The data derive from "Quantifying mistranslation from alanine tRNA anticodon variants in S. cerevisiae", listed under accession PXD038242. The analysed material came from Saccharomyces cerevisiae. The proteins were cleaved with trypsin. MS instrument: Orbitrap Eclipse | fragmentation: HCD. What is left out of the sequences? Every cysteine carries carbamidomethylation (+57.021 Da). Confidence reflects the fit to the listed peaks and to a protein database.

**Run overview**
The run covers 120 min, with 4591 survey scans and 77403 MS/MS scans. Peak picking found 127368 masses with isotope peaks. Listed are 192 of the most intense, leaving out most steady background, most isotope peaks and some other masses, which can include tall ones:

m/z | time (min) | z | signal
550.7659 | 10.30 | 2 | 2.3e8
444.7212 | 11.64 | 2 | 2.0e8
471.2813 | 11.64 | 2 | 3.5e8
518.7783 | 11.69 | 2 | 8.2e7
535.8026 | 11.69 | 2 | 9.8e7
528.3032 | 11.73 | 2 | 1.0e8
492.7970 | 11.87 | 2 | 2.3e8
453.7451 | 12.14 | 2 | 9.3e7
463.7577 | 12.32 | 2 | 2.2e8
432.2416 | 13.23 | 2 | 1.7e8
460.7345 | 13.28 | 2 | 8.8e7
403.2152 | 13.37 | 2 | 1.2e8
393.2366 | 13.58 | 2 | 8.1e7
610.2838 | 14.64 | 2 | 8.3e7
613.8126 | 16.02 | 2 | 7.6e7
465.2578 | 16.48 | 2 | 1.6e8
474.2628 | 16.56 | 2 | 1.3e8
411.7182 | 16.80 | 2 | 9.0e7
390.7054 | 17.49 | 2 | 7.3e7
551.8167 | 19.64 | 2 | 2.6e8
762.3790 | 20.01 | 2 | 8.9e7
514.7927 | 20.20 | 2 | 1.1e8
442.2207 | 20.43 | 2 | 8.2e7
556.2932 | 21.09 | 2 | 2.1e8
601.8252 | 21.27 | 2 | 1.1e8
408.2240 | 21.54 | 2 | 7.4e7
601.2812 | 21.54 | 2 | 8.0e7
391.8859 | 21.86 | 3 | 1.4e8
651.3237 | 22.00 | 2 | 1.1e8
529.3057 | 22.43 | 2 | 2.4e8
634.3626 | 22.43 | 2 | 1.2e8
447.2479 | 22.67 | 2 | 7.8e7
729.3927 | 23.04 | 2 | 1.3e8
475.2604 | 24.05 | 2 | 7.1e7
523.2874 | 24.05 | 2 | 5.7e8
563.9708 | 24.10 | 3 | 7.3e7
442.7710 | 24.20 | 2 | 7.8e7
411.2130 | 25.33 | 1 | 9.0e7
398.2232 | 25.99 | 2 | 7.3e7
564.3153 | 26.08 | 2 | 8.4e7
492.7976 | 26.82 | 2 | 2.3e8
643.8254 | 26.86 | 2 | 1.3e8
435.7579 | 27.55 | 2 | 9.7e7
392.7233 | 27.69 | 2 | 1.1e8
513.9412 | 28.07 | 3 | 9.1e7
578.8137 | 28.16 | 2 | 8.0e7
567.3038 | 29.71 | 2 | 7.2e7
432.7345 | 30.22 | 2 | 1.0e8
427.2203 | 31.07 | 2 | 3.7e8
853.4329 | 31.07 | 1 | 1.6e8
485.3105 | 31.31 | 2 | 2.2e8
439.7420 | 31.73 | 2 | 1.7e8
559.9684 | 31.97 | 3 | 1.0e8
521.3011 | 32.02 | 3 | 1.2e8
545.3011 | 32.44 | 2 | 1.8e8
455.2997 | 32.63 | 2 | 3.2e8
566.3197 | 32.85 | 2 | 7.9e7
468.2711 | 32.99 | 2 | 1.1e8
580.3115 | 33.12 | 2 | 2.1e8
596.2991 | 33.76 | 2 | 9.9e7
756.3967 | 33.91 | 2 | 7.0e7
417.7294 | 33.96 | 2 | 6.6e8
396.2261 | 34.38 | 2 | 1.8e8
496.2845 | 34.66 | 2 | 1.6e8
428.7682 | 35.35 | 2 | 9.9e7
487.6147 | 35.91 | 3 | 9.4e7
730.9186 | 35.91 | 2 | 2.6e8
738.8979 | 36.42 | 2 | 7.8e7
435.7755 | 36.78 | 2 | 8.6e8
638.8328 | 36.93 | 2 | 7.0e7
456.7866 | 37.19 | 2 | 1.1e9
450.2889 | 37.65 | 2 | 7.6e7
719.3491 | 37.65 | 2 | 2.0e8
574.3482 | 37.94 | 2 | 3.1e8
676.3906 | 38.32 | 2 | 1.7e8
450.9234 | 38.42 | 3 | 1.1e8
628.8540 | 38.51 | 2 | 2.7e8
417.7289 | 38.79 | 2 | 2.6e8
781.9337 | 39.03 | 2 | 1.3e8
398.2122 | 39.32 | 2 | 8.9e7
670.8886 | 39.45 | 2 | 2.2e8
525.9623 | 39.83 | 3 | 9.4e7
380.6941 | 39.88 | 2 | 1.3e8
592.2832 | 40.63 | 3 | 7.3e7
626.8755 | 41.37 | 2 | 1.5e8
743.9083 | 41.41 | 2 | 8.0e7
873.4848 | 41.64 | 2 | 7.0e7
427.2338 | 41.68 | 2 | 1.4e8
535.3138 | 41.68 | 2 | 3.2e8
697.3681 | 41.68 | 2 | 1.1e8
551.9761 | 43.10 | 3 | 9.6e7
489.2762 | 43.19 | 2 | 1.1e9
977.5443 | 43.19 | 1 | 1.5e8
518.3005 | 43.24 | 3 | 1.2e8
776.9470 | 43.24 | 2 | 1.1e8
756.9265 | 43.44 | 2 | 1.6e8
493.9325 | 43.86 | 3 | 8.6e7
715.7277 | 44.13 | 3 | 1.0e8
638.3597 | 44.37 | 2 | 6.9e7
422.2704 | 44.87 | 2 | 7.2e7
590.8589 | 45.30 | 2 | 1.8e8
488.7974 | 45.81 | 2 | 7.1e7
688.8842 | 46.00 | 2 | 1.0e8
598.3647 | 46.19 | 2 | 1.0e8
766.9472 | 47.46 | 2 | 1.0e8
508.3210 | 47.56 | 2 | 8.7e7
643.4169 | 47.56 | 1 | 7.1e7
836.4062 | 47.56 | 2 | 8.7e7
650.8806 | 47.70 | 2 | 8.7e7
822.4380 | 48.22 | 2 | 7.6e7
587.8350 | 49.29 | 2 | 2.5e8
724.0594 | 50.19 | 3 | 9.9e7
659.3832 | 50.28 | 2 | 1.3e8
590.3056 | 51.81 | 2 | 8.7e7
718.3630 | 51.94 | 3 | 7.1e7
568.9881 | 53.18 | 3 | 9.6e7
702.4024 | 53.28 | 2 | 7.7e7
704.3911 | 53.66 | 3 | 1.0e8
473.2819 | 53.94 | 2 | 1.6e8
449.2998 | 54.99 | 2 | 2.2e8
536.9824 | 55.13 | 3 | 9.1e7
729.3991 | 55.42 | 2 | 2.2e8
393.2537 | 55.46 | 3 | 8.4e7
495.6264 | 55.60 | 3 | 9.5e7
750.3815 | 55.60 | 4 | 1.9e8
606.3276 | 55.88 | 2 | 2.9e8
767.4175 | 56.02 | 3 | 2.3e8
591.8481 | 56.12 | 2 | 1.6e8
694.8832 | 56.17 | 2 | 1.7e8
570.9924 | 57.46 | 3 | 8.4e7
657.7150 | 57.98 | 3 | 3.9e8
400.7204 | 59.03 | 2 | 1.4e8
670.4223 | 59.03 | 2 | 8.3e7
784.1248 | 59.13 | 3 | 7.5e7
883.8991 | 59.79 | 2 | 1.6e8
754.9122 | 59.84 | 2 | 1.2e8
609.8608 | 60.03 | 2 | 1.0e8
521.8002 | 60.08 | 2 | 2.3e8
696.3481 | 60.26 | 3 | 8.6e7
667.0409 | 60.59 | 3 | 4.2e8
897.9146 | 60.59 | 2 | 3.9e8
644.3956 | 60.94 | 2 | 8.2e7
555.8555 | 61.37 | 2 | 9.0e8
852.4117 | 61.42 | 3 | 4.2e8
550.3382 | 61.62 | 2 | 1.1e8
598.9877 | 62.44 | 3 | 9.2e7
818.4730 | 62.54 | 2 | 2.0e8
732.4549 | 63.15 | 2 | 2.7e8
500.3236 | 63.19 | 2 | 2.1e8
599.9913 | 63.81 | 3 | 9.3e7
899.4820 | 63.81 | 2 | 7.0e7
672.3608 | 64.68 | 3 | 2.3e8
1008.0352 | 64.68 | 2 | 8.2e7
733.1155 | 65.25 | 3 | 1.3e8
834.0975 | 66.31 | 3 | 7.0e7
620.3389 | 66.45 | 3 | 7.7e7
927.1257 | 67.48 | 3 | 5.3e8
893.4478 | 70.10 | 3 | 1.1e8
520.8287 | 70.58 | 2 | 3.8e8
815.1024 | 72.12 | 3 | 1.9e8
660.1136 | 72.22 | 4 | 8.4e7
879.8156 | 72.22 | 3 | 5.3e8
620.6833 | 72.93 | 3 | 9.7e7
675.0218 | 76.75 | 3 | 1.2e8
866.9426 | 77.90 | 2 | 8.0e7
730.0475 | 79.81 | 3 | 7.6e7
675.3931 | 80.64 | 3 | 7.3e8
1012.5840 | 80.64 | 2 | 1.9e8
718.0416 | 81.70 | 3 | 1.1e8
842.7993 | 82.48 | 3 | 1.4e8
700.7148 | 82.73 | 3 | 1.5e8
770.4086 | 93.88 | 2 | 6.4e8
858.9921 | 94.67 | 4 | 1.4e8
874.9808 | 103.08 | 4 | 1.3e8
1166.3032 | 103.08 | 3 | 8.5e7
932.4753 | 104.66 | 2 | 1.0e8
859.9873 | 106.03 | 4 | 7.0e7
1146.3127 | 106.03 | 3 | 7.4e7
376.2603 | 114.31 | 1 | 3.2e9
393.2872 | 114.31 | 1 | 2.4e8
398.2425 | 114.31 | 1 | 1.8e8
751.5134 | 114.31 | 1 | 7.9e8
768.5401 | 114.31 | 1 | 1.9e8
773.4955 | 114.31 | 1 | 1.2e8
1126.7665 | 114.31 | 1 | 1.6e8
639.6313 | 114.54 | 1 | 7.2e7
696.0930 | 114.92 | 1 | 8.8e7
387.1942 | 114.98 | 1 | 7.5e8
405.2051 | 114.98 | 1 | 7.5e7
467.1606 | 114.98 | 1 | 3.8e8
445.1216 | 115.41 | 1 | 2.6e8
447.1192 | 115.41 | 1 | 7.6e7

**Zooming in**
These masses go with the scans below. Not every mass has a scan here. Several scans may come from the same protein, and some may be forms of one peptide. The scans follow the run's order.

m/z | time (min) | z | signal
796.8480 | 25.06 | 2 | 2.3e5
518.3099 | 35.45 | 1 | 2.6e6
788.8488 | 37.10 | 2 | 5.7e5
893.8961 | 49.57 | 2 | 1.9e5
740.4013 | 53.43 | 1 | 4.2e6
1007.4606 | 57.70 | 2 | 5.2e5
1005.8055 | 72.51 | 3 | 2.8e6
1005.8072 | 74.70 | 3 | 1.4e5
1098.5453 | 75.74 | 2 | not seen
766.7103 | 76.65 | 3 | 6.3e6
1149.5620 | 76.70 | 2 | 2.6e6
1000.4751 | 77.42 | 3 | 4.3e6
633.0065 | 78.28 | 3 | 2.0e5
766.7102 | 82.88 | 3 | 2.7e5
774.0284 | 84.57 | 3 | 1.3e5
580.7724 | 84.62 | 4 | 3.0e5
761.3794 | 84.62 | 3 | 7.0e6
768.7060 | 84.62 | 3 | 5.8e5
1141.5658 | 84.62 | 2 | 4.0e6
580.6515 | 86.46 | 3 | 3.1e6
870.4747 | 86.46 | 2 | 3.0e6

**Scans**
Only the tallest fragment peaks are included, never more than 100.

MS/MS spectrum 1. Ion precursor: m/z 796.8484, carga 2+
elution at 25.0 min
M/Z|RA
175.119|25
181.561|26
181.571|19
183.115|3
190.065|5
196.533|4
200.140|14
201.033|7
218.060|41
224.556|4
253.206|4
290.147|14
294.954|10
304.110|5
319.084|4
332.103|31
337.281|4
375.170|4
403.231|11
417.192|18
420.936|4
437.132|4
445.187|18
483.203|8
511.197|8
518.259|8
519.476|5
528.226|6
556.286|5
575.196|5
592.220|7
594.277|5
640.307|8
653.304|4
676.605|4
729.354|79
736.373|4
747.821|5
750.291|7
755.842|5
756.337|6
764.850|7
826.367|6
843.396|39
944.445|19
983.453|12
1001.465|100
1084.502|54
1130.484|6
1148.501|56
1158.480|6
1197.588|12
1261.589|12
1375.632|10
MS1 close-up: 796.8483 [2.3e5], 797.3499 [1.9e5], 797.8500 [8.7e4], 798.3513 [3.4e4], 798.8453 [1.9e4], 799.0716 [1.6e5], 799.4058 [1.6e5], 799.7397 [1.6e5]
Fragment assignments: 175.119 = y1+; 190.065 = a2+; 218.060 = b2+; 290.147 = y2+; 304.110 = a3+; 332.103 = b3+; 375.170 = internal NIM[Oxidation]; 403.231 = y3+; 417.192 = a4+; 445.187 = b4+; 518.259 = y4+; 528.226 = b5-CH4SO+; 575.196 = b5-NH3+; 592.220 = b5+; 729.354 = y6+; 750.291 = b7+; 764.850 = precursor-CH4SO++; 826.367 = y7-NH3+; 843.396 = y7+; 944.445 = y8+; 983.453 = y9-H2O+; 1001.465 = y9+; 1084.502 = y10-CH4SO+; 1130.484 = y10-H2O+; 1148.501 = y10+; 1197.588 = y11-CH4SO+; 1261.589 = y11+; 1375.632 = y12+
Best match: GCNIM[Oxidation]GTNPNDIDR (99%)

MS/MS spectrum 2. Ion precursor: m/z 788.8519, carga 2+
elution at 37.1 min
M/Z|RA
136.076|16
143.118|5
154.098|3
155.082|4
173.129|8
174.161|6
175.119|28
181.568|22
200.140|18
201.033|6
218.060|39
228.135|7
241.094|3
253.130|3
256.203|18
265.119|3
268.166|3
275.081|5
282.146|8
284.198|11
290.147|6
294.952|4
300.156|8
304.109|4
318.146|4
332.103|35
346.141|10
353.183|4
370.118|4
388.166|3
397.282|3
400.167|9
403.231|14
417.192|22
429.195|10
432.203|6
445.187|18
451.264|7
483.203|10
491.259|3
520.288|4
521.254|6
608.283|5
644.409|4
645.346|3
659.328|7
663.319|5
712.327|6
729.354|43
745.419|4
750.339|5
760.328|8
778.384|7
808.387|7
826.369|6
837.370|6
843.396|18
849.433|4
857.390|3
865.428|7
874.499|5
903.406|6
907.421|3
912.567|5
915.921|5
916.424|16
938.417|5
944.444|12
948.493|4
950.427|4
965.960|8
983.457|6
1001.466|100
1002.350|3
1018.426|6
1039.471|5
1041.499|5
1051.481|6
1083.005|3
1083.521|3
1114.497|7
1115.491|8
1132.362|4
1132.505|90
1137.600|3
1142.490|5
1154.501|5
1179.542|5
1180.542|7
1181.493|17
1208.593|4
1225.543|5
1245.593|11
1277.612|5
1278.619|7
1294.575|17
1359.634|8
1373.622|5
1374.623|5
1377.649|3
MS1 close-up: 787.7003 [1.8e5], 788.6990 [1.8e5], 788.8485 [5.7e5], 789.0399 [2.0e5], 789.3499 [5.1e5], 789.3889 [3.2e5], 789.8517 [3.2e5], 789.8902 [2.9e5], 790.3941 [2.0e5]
Relative to scan 1, the neutral mass is about 15.99 Da lighter. Recurring here: that scan's b4+, y1+, y2+, y3+, y6+, y7+, y8+ and y9+. Shifted by that mass: scan 1's y10+ to 1132.505, y11+ to 1245.593, y12+ to 1359.634.
Fragment assignments: 175.119 = y1+; 200.140 = internal NI-CO; 218.060 = b2+; 228.135 = internal NI; 275.081 = internal CN; 290.147 = y2+; 304.109 = a3+; 332.103 = b3+; 388.166 = internal CNI; 403.231 = y3+; 417.192 = a4+; 445.187 = b4+; 712.327 = y6-NH3+; 729.354 = y6+; 826.369 = y7-NH3+; 843.396 = y7+; 944.444 = y8+; 983.457 = y9-H2O+; 1001.466 = y9+; 1114.497 = y10-H2O+; 1115.491 = y10-NH3+; 1132.505 = y10+; 1245.593 = y11+; 1359.634 = y12+
Best match: GCNIMGTNPNDIDR (99%)

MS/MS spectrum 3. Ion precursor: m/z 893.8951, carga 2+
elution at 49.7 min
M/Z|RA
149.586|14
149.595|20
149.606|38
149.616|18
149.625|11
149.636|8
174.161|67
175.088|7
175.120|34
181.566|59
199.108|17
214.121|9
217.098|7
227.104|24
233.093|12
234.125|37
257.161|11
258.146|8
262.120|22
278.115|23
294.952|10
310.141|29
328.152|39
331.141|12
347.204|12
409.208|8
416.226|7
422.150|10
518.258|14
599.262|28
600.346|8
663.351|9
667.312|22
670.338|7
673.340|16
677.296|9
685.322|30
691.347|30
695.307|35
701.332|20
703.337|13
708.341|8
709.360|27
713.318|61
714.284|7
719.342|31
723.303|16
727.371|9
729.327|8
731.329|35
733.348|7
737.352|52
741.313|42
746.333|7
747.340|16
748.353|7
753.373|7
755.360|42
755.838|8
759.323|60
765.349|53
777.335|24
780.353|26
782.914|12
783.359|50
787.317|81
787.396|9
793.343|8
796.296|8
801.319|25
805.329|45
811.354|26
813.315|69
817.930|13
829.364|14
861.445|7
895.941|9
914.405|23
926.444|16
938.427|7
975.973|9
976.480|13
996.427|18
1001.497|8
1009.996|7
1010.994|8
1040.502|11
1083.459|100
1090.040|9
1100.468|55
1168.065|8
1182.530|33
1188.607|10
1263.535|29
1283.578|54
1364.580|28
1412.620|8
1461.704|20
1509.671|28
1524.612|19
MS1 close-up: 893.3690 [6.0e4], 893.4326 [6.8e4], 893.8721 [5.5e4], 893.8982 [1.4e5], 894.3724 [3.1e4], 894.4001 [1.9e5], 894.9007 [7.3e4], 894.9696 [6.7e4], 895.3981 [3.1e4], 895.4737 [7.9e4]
Fragment assignments: 175.120 = y1+; 278.115 = b2+; 518.258 = y4+; 746.333 = y13-H2O++; 780.353 = y6+; 996.427 = y8+; 1083.459 = y9+; 1182.530 = y10+; 1283.578 = y11+; 1412.620 = y12+; 1509.671 = y13+
Best match: YNPETVSTDFDEVDR (99%)

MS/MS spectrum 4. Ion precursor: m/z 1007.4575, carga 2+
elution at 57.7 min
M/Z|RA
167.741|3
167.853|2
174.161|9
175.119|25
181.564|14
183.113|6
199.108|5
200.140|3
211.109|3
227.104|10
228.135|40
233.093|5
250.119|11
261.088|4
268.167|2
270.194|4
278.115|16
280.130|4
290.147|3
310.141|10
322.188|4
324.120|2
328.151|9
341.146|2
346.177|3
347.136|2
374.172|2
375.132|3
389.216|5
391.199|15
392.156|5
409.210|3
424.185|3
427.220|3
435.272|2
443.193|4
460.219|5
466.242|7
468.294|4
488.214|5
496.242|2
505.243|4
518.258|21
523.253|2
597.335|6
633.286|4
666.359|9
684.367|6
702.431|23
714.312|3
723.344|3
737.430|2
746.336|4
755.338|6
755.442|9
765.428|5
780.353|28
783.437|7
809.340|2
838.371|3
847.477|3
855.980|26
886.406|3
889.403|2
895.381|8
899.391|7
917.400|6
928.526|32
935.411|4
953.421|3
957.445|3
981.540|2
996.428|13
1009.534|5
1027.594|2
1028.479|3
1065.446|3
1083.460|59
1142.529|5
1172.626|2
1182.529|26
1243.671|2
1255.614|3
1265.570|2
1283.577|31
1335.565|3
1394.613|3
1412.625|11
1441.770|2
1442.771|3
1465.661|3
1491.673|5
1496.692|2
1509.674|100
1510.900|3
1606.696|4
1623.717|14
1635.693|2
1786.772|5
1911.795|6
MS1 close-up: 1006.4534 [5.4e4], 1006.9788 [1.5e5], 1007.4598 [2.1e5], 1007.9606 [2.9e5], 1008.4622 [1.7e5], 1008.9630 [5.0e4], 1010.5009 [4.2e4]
Against scan 3, this peptide measures about 227.12 Da heavier. Shared peaks include scan 3's y4+, y6+, y8+, y9+, y10+, y11+, y12+ and y13+. Moved by the same mass: that scan's b2+ to 505.243 (b4+ here).
Fragment assignments: 175.119 = y1+; 199.108 = internal PE-CO; 200.140 = a2+; 211.109 = b2-NH3+; 227.104 = internal PE; 228.135 = b2+; 250.119 = internal NY-CO; 278.115 = internal NY; 290.147 = y2+; 310.141 = internal PET-H2O; 328.151 = internal PET; 341.146 = internal NPE; 374.172 = b3-NH3+; 389.216 = y3+; 391.199 = b3+; 392.156 = internal NYN; 427.220 = internal PETV; 488.214 = b4-NH3+; 505.243 = b4+; 518.258 = y4+; 633.286 = y5+; 714.312 = b6-NH3+; 746.336 = y13-H2O++; 755.338 = y13++; 780.353 = y6+; 895.381 = y7+; 996.428 = y8+; 1065.446 = y9-H2O+; 1083.460 = y9+; 1182.529 = y10+; 1265.570 = y11-H2O+; 1283.577 = y11+; 1394.613 = y12-H2O+; 1412.625 = y12+; 1491.673 = y13-H2O+; 1509.674 = y13+; 1606.696 = y14-NH3+; 1623.717 = y14+; 1786.772 = y15+
Best match: INYNPETVSTDFDEVDR (99%)

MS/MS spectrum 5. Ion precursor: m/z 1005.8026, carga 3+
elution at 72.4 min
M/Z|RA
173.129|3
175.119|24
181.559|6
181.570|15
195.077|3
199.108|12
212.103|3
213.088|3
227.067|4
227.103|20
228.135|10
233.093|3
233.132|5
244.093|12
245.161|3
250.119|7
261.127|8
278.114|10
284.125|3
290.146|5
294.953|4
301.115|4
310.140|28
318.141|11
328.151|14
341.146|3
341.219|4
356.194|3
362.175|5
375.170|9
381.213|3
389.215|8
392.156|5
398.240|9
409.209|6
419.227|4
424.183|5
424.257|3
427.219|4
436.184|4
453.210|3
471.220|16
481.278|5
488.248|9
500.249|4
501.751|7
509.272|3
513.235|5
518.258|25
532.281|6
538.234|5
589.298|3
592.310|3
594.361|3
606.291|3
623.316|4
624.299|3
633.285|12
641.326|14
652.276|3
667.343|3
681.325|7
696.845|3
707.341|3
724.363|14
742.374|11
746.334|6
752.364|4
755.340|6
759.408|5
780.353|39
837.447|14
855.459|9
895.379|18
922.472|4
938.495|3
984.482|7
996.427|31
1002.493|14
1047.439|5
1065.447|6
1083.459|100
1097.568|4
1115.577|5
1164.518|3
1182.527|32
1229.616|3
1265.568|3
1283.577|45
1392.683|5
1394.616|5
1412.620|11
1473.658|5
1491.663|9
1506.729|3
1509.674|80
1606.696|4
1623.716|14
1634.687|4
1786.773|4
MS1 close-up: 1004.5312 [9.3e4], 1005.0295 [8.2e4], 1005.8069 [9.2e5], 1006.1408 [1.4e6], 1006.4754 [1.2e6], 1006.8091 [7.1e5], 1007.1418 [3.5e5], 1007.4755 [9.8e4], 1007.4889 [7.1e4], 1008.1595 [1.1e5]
Compared with scan 4, the neutral mass is about 1001.49 Da heavier. Recurring here: scan 4's y9+, y10+, y11+, y12+, y13+, y13++, y14+ and y15+. Shifted by that mass: that scan's b2+ to 1229.616 (b10+ here), b3+ to 1392.683 (b11+ here), b4+ to 1506.729 (b12+ here).
Fragment assignments: 175.119 = y1+; 199.108 = internal PE-CO; 212.103 = internal NP; 227.067 = b2-NH3+; 227.103 = internal PE; 228.135 = internal GK[Acetyl]; 233.132 = internal IM[Oxidation]-CO; 244.093 = b2+; 250.119 = internal NY-CO; 261.127 = internal IM[Oxidation]; 278.114 = internal NY; 290.146 = y2+; 301.115 = b3+; 310.140 = internal PET-H2O; 328.151 = internal PET; 341.146 = internal NPE; 341.219 = internal K[Acetyl]K[Acetyl]; 356.194 = internal QGK[Acetyl]; 362.175 = internal TIM[Oxidation]; 375.170 = internal M[Oxidation]IN; 389.215 = y3+; 392.156 = internal NYN; 398.240 = internal GK[Acetyl]K[Acetyl]; 419.227 = b7-H2O++; 427.219 = internal PETV; 453.210 = b4-H2O+; 471.220 = b4+; 500.249 = y4-H2O+; 501.751 = b8++; 518.258 = y4+; 532.281 = internal K[Acetyl]TIM[Oxidation]; 538.234 = internal M[Oxidation]INY; 623.316 = b5-H2O+; 624.299 = b5-NH3+; 633.285 = y5+; 641.326 = b5+; 696.845 = b11++; 724.363 = b6-H2O+; 742.374 = b6+; 746.334 = y13-H2O++; 755.340 = y13++; 780.353 = y6+; 837.447 = b7-H2O+; 855.459 = b7+; 895.379 = y7+; 938.495 = b8-CH4SO+; 984.482 = b8-H2O+; 996.427 = y8+; 1002.493 = b8+; 1065.447 = y9-H2O+; 1083.459 = y9+; 1097.568 = b9-H2O+; 1115.577 = b9+; 1164.518 = y10-H2O+; 1182.527 = y10+; 1229.616 = b10+; 1265.568 = y11-H2O+; 1283.577 = y11+; 1392.683 = b11+; 1394.616 = y12-H2O+; 1412.620 = y12+; 1491.663 = y13-H2O+; 1506.729 = b12+; 1509.674 = y13+; 1606.696 = y14-NH3+; 1623.716 = y14+; 1786.773 = y15+
Best match: DQGK[Acetyl]K[Acetyl]TIM[Oxidation]INYNPETVSTDFDEVDR (90%)

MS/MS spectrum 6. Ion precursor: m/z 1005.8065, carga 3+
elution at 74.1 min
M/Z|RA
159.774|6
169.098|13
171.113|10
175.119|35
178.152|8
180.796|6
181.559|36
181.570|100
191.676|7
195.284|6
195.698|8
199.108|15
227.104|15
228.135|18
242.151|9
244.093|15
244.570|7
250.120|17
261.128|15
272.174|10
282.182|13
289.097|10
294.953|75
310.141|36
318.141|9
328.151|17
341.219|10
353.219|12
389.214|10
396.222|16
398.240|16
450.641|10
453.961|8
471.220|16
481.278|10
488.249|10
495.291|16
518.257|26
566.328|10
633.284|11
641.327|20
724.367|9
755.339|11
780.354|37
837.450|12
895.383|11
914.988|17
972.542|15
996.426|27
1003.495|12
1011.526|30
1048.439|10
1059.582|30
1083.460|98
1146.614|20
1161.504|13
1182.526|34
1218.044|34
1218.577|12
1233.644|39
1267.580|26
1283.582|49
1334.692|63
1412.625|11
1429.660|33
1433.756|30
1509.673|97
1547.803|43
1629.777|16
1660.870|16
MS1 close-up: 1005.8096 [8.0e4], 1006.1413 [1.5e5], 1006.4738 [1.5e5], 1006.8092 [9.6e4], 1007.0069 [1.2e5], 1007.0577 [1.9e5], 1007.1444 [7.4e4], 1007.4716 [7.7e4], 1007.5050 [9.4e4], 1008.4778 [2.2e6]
Same precursor as scan 5, but 2 min later. The peaks in common include that scan's y7+, y8+, y9+, y10+, y11+, y12+, y13+ and y13++.
Fragment assignments: 175.119 = y1+; 244.093 = b2+; 310.141 = internal PET-H2O; 328.151 = internal PET; 389.214 = y3+; 398.240 = internal GK[Acetyl]K[Acetyl]; 471.220 = b4+; 518.257 = y4+; 633.284 = y5+; 641.327 = b5+; 724.367 = b6-H2O+; 755.339 = y13++; 780.354 = y6+; 837.450 = b7-H2O+; 895.383 = y7+; 996.426 = y8+; 1083.460 = y9+; 1182.526 = y10+; 1283.582 = y11+; 1412.625 = y12+; 1509.673 = y13+
Best match: DQGK[Acetyl]K[Acetyl]TIM[Oxidation]INYNPETVSTDFDEVDR (90%)

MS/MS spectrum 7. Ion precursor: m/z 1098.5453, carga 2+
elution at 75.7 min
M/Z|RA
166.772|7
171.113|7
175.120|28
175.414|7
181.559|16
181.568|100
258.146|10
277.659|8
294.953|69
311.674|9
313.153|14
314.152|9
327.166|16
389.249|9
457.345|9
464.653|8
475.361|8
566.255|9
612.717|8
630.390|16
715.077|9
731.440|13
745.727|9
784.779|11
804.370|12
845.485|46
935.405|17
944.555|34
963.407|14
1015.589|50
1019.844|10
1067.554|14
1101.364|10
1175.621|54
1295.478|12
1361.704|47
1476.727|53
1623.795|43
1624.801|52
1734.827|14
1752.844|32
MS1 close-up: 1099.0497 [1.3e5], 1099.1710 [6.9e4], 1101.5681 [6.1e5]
Fragment assignments: 171.113 = b2+; 175.120 = y1+; 258.146 = b3+; 327.166 = b4-H2O+; 389.249 = y3+; 630.390 = y5+; 731.440 = y6+; 845.485 = y7+; 944.555 = y8+; 1015.589 = y9+; 1175.621 = y10+; 1361.704 = y11+; 1476.727 = y12+; 1623.795 = y13+; 1624.801 = y13+ 13C; 1734.827 = y14-H2O+; 1752.844 = y14+
Best match: IGSSVEFDWCAVNTAK[Acetyl]TLR (99%)

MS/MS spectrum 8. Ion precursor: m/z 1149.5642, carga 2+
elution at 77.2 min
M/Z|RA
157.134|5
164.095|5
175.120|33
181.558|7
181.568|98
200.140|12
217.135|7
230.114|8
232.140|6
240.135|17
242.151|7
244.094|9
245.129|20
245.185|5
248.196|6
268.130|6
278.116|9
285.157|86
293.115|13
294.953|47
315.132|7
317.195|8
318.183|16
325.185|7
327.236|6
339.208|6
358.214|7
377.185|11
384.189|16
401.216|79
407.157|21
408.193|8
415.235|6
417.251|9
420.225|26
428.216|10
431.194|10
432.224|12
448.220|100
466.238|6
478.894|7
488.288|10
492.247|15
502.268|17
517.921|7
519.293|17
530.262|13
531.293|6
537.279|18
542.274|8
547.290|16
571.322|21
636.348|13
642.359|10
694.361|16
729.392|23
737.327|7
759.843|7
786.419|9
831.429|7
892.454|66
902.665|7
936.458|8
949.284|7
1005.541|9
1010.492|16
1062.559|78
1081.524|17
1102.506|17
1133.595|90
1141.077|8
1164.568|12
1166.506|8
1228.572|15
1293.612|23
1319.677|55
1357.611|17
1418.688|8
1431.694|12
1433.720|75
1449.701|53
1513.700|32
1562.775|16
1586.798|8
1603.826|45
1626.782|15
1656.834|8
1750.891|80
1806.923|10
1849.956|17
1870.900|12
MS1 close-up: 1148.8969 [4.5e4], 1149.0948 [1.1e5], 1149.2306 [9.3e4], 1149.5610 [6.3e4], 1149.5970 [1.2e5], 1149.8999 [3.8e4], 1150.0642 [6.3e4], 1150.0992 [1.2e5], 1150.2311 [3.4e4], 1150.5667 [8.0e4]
Fragment assignments: 157.134 = a2+; 175.120 = y1+; 232.140 = y2+; 242.151 = b3+; 428.216 = b5+; 466.238 = y4+; 537.279 = y5+; 636.348 = y6+; 1010.492 = y10+; 1081.524 = y11+; 1164.568 = y12-CH4SO+; 1228.572 = y12+; 1293.612 = y13-CH4SO+; 1357.611 = y13+; 1449.701 = y15-CH4SO+; 1513.700 = y15+; 1562.775 = y16-CH4SO+; 1626.782 = y16+; 1870.900 = y18+
Best match: LAGADPFLGVEM[Oxidation]ASTGEVASFGR (90%)

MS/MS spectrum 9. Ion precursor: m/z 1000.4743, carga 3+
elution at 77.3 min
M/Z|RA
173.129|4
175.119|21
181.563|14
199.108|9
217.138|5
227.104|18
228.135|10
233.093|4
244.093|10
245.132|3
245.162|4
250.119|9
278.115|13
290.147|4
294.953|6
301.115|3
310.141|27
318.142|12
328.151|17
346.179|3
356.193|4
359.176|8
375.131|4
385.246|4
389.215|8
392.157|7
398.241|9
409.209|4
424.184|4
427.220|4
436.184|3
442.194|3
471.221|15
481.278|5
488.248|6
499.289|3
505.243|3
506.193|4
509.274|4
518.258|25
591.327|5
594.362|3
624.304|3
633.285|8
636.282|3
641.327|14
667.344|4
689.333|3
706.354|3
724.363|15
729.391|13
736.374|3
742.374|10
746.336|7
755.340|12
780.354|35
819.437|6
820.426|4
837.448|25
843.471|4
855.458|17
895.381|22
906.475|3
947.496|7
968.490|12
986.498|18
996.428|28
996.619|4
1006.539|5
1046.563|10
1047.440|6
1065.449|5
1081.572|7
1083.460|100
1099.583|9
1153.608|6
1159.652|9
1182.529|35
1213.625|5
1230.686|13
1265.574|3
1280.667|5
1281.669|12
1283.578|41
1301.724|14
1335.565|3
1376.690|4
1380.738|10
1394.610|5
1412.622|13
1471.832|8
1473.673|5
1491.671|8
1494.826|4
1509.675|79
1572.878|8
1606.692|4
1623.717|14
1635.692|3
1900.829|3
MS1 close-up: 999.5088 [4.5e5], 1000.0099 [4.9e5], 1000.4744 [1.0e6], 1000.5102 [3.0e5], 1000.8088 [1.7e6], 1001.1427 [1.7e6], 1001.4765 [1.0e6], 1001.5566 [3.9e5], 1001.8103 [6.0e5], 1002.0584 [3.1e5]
Relative to scan 5, this peptide measures about 15.98 Da lighter. The peaks in common include that scan's y8+, y9+, y10+, y11+, y12+, y13+, y13++ and y14+. Moved by the same mass: scan 5's b8+ to 986.498, b9+ to 1099.583, b10+ to 1213.625, b11+ to 1376.690.
Fragment assignments: 175.119 = y1+; 199.108 = internal PE-CO; 217.138 = internal IM-CO; 227.104 = internal PE; 228.135 = internal GK[Acetyl]; 244.093 = b2+; 245.132 = internal IM; 250.119 = internal NY-CO; 278.115 = internal NY; 290.147 = y2+; 301.115 = b3+; 310.141 = internal PET-H2O; 328.151 = internal PET; 346.179 = internal TIM; 356.193 = internal QGK[Acetyl]; 359.176 = internal MIN; 385.246 = internal K[Acetyl]TI; 389.215 = y3+; 392.157 = internal NYN; 398.241 = internal GK[Acetyl]K[Acetyl]; 427.220 = internal PETV; 442.194 = internal NPET; 471.221 = b4+; 499.289 = internal GK[Acetyl]K[Acetyl]T; 505.243 = internal INYN; 518.258 = y4+; 624.304 = b5-NH3+; 633.285 = y5+; 641.327 = b5+; 724.363 = b6-H2O+; 742.374 = b6+; 746.336 = y13-H2O++; 755.340 = y13++; 780.354 = y6+; 837.448 = b7-H2O+; 855.458 = b7+; 895.381 = y7+; 968.490 = b8-H2O+; 986.498 = b8+; 996.428 = y8+; 1065.449 = y9-H2O+; 1081.572 = b9-H2O+; 1083.460 = y9+; 1099.583 = b9+; 1182.529 = y10+; 1213.625 = b10+; 1265.574 = y11-H2O+; 1283.578 = y11+; 1376.690 = b11+; 1394.610 = y12-H2O+; 1412.622 = y12+; 1491.671 = y13-H2O+; 1509.675 = y13+; 1606.692 = y14-NH3+; 1623.717 = y14+; 1900.829 = y16+
Best match: DQGK[Acetyl]K[Acetyl]TIMINYNPETVSTDFDEVDR (90%)

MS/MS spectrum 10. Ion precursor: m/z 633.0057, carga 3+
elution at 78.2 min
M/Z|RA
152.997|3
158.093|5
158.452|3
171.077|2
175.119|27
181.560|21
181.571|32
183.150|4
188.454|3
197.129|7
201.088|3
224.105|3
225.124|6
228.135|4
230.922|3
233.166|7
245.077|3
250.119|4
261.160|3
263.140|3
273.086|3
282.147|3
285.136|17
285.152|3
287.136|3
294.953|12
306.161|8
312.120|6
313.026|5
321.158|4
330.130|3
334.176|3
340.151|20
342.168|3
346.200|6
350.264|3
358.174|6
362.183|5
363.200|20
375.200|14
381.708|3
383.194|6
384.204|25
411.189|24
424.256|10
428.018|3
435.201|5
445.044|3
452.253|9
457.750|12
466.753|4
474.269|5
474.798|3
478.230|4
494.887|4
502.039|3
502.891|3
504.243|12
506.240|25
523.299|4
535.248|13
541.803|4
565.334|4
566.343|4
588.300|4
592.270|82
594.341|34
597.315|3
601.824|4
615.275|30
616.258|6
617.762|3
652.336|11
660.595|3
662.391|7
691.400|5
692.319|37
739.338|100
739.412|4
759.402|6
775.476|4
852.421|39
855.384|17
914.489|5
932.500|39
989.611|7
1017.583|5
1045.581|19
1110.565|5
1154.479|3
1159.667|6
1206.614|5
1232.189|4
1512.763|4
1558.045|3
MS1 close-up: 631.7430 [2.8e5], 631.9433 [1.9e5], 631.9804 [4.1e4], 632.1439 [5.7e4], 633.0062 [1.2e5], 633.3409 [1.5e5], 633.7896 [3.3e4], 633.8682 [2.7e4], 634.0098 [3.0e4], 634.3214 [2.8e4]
Fragment assignments: 158.093 = y1-NH3+; 175.119 = y1+; 197.129 = internal VP; 233.166 = internal LF-CO; 261.160 = internal LF; 282.147 = internal PPS; 285.136 = b2+; 346.200 = b6++; 363.200 = y3+; 384.204 = b3+; 452.253 = internal PPSGI; 457.750 = b9-H2O++; 466.753 = b9++; 478.230 = y4+; 523.299 = b10++; 535.248 = y5+; 565.334 = internal PPSGIL; 566.343 = a5+; 592.270 = y6+; 594.341 = b5+; 652.336 = y13++; 691.400 = b6+; 739.338 = y7+; 852.421 = y8+; 914.489 = b9-H2O+; 932.500 = b9+; 1017.583 = a10+; 1045.581 = b10+; 1206.614 = y12+
Best match: FHVPLPPSGILFGGDTSR (99%)

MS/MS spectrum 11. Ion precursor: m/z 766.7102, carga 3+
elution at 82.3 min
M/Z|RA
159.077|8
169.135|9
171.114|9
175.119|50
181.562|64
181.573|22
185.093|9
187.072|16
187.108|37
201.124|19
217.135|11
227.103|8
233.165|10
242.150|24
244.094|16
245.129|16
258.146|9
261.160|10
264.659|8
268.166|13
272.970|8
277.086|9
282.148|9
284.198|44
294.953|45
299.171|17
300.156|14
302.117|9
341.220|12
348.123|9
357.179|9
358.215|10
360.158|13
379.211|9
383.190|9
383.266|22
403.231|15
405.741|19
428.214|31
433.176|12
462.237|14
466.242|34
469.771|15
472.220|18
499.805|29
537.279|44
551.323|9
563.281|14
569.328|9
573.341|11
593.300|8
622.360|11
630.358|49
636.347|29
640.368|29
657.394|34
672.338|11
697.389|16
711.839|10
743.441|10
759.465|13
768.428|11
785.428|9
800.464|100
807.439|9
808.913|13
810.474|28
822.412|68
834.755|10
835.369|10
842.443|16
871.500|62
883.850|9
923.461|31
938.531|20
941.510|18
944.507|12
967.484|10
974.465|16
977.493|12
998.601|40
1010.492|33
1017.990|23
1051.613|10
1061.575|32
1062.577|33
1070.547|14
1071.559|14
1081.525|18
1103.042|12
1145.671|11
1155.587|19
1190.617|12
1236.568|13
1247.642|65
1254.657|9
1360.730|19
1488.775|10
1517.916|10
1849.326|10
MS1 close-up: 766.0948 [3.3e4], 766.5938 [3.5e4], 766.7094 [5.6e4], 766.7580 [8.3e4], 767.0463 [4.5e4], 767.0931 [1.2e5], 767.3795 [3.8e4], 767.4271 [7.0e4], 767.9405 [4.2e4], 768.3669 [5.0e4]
Same neutral mass as scan 8, at another charge, but 5 min later. Recurring here: scan 8's b3+, b5+, y1+, y4+, y5+, y6+, y10+ and y11+.
Fragment assignments: 175.119 = y1+; 242.150 = b3+; 244.094 = internal GAD; 258.146 = internal VAS; 282.148 = internal EVA-H2O; 300.156 = internal EVA; 348.123 = internal EM[Oxidation]A; 357.179 = internal GEVA; 358.215 = internal PFL; 360.158 = internal DPF; 379.211 = y3+; 428.214 = b5+; 433.176 = internal GVEM[Oxidation]; 462.237 = y9++; 466.242 = y4+; 537.279 = y5+; 636.347 = y6+; 672.338 = b7+; 785.428 = b8+; 822.412 = y8+; 842.443 = b9+; 923.461 = y9+; 941.510 = b10+; 1010.492 = y10+; 1070.547 = b11+; 1071.559 = b11+ 13C; 1081.525 = y11+
Best match: LAGADPFLGVEM[Oxidation]ASTGEVASFGR (99%)

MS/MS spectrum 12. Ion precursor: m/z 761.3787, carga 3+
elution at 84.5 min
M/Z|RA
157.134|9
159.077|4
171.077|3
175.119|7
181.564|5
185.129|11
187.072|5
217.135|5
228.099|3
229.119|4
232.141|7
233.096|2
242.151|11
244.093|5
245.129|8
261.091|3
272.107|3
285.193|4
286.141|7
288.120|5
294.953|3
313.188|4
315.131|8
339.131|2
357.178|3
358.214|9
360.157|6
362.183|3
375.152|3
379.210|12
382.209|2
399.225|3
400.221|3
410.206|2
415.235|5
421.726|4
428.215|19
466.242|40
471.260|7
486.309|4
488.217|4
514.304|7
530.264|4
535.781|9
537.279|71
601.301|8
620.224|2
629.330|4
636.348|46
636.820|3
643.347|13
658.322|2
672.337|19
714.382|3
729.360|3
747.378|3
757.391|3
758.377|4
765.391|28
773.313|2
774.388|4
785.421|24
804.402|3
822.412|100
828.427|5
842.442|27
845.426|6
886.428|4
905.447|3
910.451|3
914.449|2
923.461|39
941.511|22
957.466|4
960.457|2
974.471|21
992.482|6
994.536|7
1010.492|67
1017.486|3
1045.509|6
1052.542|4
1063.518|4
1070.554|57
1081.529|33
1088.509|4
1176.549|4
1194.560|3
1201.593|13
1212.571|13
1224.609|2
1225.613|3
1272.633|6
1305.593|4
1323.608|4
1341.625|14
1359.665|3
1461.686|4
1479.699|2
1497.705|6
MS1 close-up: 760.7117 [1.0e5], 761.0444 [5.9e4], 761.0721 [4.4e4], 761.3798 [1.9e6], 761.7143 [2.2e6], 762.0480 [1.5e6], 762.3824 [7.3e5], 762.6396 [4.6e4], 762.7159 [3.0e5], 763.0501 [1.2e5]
Relative to scan 11, this peptide measures about 15.99 Da lighter. Shared peaks include scan 11's y3+, y4+, y5+, y6+, y8+, y9+, y10+ and y11+.
Fragment assignments: 157.134 = a2+; 159.077 = internal AS; 175.119 = y1+; 185.129 = b2+; 187.072 = internal AD; 217.135 = internal PF-CO; 229.119 = internal VE; 232.141 = y2+; 233.096 = internal EM-CO; 242.151 = b3+; 244.093 = internal GAD; 245.129 = internal PF; 261.091 = internal EM; 285.193 = a4+; 286.141 = internal GVE; 288.120 = internal TGE; 313.188 = b4+; 315.131 = internal AGAD; 357.178 = internal GEVA; 358.214 = internal PFL; 360.157 = internal DPF; 362.183 = y3-NH3+; 375.152 = internal STGE; 379.210 = y3+; 399.225 = internal LGVE; 400.221 = a5+; 410.206 = b5-H2O+; 415.235 = internal PFLG; 428.215 = b5+; 466.242 = y4+; 514.304 = internal PFLGV; 537.279 = y5+; 636.348 = y6+; 643.347 = internal PFLGVE; 672.337 = b7+; 747.378 = y7-H2O+; 765.391 = y7+; 785.421 = b8+; 804.402 = y8-H2O+; 822.412 = y8+; 842.442 = b9+; 905.447 = y9-H2O+; 923.461 = y9+; 941.511 = b10+; 992.482 = y10-H2O+; 1010.492 = y10+; 1052.542 = b11-H2O+; 1063.518 = y11-H2O+; 1070.554 = b11+; 1081.529 = y11+; 1194.560 = y12-H2O+; 1201.593 = b12+; 1212.571 = y12+; 1272.633 = b13+; 1323.608 = y13-H2O+; 1341.625 = y13+; 1359.665 = b14+; 1479.699 = y15-H2O+; 1497.705 = y15+
Best match: LAGADPFLGVEMASTGEVASFGR (99%)

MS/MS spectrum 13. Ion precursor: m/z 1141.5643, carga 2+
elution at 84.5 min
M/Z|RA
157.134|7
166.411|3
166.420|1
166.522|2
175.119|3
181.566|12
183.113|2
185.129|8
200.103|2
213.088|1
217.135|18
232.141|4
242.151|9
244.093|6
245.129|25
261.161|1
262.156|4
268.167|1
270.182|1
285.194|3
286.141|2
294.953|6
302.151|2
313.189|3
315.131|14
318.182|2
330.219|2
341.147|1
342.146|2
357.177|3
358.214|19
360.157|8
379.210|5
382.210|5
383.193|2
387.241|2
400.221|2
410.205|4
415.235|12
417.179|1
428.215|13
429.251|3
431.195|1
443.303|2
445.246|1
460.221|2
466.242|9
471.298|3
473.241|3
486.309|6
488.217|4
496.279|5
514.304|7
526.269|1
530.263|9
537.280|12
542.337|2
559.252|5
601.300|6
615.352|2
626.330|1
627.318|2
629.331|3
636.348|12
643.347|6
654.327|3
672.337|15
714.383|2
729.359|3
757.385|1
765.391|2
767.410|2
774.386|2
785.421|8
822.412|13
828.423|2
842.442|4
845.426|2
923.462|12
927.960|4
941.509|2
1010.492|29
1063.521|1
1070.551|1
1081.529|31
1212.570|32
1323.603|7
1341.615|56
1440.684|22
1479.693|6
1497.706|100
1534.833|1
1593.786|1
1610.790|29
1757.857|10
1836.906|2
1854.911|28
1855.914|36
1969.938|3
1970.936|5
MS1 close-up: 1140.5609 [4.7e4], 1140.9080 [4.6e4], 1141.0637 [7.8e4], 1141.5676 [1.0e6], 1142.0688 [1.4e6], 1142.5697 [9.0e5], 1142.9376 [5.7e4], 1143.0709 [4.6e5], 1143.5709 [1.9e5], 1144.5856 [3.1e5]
Same neutral mass as scan 12, at another charge and at about the same time. Shared peaks include that scan's y7+, y8+, y9+, y10+, y11+, y12+, y13+ and y15+.
Fragment assignments: 157.134 = a2+; 175.119 = y1+; 185.129 = b2+; 200.103 = internal AGA; 213.088 = internal DP; 217.135 = internal PF-CO; 232.141 = y2+; 242.151 = b3+; 244.093 = internal GAD; 245.129 = internal PF; 261.161 = internal FL; 270.182 = internal LGV; 285.194 = a4+; 286.141 = internal GVE; 313.189 = b4+; 315.131 = internal AGAD; 318.182 = internal FLG; 341.147 = internal GADP; 357.177 = internal GEVA; 358.214 = internal PFL; 360.157 = internal DPF; 379.210 = y3+; 400.221 = a5+; 410.205 = b5-H2O+; 415.235 = internal PFLG; 417.179 = internal GVEM; 428.215 = b5+; 431.195 = internal ADPF; 466.242 = y4+; 473.241 = internal DPFL; 514.304 = internal PFLGV; 537.280 = y5+; 636.348 = y6+; 643.347 = internal PFLGVE; 654.327 = b7-H2O+; 672.337 = b7+; 765.391 = y7+; 767.410 = b8-H2O+; 785.421 = b8+; 822.412 = y8+; 842.442 = b9+; 923.462 = y9+; 927.960 = y18++; 941.509 = b10+; 1010.492 = y10+; 1063.521 = y11-H2O+; 1070.551 = b11+; 1081.529 = y11+; 1212.570 = y12+; 1323.603 = y13-H2O+; 1341.615 = y13+; 1440.684 = y14+; 1479.693 = y15-H2O+; 1497.706 = y15+; 1610.790 = y16+; 1757.857 = y17+; 1836.906 = y18-H2O+; 1854.911 = y18+; 1855.914 = y18+ 13C; 1969.938 = y19+; 1970.936 = y19+ 13C
Best match: LAGADPFLGVEMASTGEVASFGR (99%)

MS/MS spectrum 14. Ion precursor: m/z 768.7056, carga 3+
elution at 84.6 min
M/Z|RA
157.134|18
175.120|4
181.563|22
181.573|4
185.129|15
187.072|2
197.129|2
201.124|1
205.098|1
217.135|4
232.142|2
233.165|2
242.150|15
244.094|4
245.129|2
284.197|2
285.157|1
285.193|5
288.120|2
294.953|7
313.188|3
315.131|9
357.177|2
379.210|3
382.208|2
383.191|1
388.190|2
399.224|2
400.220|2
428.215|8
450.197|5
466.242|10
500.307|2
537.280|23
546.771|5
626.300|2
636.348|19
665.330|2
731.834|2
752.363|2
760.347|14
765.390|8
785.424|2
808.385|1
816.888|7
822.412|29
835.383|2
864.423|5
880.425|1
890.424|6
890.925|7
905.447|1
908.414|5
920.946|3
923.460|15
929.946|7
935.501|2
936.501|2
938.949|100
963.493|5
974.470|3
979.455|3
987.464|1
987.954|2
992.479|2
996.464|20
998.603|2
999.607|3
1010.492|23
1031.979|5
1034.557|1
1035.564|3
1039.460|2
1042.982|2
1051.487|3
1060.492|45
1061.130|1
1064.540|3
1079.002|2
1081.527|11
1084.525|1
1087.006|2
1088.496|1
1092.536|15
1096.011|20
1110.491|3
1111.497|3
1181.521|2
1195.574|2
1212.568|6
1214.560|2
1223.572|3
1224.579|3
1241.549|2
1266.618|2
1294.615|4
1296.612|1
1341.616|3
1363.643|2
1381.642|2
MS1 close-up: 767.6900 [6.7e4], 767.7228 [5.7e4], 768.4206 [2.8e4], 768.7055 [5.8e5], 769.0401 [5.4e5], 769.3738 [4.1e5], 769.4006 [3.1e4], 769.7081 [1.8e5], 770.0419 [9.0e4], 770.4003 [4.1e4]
Fragment assignments: no assignments
Best match: no reliable match

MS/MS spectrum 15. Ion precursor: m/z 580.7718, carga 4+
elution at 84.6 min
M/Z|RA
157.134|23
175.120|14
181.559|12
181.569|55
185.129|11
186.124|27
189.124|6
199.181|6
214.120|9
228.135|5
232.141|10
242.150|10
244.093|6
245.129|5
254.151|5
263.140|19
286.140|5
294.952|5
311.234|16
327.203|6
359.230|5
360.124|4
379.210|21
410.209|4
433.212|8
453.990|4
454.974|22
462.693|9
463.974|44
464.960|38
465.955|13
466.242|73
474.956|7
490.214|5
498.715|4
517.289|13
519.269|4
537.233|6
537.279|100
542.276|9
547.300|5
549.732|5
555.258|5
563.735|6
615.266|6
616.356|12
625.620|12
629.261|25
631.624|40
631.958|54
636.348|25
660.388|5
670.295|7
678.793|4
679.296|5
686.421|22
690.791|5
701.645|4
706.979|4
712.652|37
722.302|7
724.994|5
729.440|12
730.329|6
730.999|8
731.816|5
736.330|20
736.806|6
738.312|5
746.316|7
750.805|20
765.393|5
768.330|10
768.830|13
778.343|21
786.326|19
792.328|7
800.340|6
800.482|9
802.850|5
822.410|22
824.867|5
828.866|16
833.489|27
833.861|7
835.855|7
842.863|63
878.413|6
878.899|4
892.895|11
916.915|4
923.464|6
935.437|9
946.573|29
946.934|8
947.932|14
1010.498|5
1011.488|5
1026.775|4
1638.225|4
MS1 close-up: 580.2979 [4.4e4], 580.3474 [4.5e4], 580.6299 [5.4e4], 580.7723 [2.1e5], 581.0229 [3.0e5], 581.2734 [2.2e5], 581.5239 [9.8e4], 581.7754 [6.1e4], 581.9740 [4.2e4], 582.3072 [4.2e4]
Against scan 12, this peptide measures about 37.94 Da heavier. Recurring here: that scan's y3+, y4+, y5+, y6+, y7+, y8+, y9+ and y10+.
Fragment assignments: 157.134 = a2+; 175.120 = y1+; 185.129 = b2+; 232.141 = y2+; 242.150 = b3+; 244.093 = internal GAD; 286.140 = internal GEV; 379.210 = y3+; 410.209 = b5-H2O+; 466.242 = y4+; 519.269 = y5-H2O+; 537.279 = y5+; 636.348 = y6+; 765.393 = y7+; 768.330 = y15++; 768.830 = y15++ 13C; 822.410 = y8+; 824.867 = y16++; 923.464 = y9+; 946.934 = y18++; 1010.498 = y10+
Best match: LAGADPFLGVEMASTGEVASFGR with a calcium ion in place of two protons (+37.947 Da); the site is not settled (90%)

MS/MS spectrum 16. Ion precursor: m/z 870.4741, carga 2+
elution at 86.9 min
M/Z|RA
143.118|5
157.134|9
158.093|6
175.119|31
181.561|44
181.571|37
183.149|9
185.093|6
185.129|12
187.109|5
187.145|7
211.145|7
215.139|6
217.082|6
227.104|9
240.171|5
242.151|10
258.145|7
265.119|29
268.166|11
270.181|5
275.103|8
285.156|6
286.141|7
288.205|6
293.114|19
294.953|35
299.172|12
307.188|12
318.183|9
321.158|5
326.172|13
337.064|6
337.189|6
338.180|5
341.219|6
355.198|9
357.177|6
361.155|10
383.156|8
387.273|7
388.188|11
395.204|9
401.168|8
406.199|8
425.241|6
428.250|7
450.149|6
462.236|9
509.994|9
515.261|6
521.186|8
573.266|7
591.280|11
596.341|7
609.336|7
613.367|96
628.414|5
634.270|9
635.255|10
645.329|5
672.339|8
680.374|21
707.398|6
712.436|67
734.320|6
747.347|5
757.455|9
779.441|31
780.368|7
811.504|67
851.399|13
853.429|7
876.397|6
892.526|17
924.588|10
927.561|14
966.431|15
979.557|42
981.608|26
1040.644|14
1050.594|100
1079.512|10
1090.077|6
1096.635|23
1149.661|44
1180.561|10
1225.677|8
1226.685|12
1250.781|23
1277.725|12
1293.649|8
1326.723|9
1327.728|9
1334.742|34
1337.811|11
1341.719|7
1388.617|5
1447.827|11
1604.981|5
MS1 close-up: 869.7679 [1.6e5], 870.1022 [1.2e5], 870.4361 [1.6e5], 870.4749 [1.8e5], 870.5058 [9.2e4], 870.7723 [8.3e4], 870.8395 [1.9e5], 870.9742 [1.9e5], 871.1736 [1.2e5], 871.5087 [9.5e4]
Fragment assignments: 158.093 = y1-NH3+; 175.119 = y1+; 258.145 = internal VAS; 265.119 = a2+; 275.103 = b2-H2O+; 285.156 = internal GQV; 293.114 = b2+; 299.172 = internal LGQ; 321.158 = y2-NH3+; 338.180 = y2+; 388.188 = b3-H2O+; 395.204 = y3+; 406.199 = b3+; 462.236 = internal YLGQ; 573.266 = b5-H2O+; 591.280 = b5+; 609.336 = y5+; 672.339 = b6-H2O+; 680.374 = y6+; 779.441 = y7+; 892.526 = y8+; 979.557 = y9+; 1050.594 = y10+; 1149.661 = y11+; 1277.725 = y12+; 1327.728 = b13-H2O+; 1334.742 = y13+; 1447.827 = y14+
Best match: EYLGQVASIVATIGYR (99%)

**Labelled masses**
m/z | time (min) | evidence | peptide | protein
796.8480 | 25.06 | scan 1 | GCNIM[Oxidation]GTNPNDIDR | CPA2
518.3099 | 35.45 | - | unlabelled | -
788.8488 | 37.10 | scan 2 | GCNIMGTNPNDIDR | CPA2
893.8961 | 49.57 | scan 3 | YNPETVSTDFDEVDR | CPA2
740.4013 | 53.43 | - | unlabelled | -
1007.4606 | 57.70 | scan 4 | INYNPETVSTDFDEVDR | CPA2
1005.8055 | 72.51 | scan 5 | DQGK[Acetyl]K[Acetyl]TIM[Oxidation]INYNPETVSTDFDEVDR | CPA2
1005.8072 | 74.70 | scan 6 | DQGK[Acetyl]K[Acetyl]TIM[Oxidation]INYNPETVSTDFDEVDR | CPA2
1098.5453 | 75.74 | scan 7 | IGSSVEFDWCAVNTAK[Acetyl]TLR | CPA2
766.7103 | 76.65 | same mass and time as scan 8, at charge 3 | LAGADPFLGVEM[Oxidation]ASTGEVASFGR | CPA2
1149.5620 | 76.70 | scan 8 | LAGADPFLGVEM[Oxidation]ASTGEVASFGR | CPA2
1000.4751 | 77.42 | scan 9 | DQGK[Acetyl]K[Acetyl]TIMINYNPETVSTDFDEVDR | CPA2
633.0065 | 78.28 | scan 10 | FHVPLPPSGILFGGDTSR | CPA2
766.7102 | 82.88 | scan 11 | LAGADPFLGVEM[Oxidation]ASTGEVASFGR | CPA2
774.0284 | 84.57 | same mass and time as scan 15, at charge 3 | LAGADPFLGVEMASTGEVASFGR + a calcium ion in place of two protons (+37.947 Da) (site open) | CPA2
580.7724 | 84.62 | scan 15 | LAGADPFLGVEMASTGEVASFGR + a calcium ion in place of two protons (+37.947 Da) (site open) | CPA2
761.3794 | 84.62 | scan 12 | LAGADPFLGVEMASTGEVASFGR | CPA2
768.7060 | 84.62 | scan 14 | unlabelled | -
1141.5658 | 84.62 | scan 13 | LAGADPFLGVEMASTGEVASFGR | CPA2
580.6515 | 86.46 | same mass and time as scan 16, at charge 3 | EYLGQVASIVATIGYR | CPA2
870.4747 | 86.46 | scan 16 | EYLGQVASIVATIGYR | CPA2

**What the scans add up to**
- Scans 1, 2, 3, 4, 5, 6, 7, 8, 9, 10, 11, 12, 13, 15 and 16: 8 peptides of Carbamoyl phosphate synthase arginine-specific large chain (CPA2, P03965). These scans cover residues 591-634, 677-690, 922-944 and 960-993 of its 1118 residues.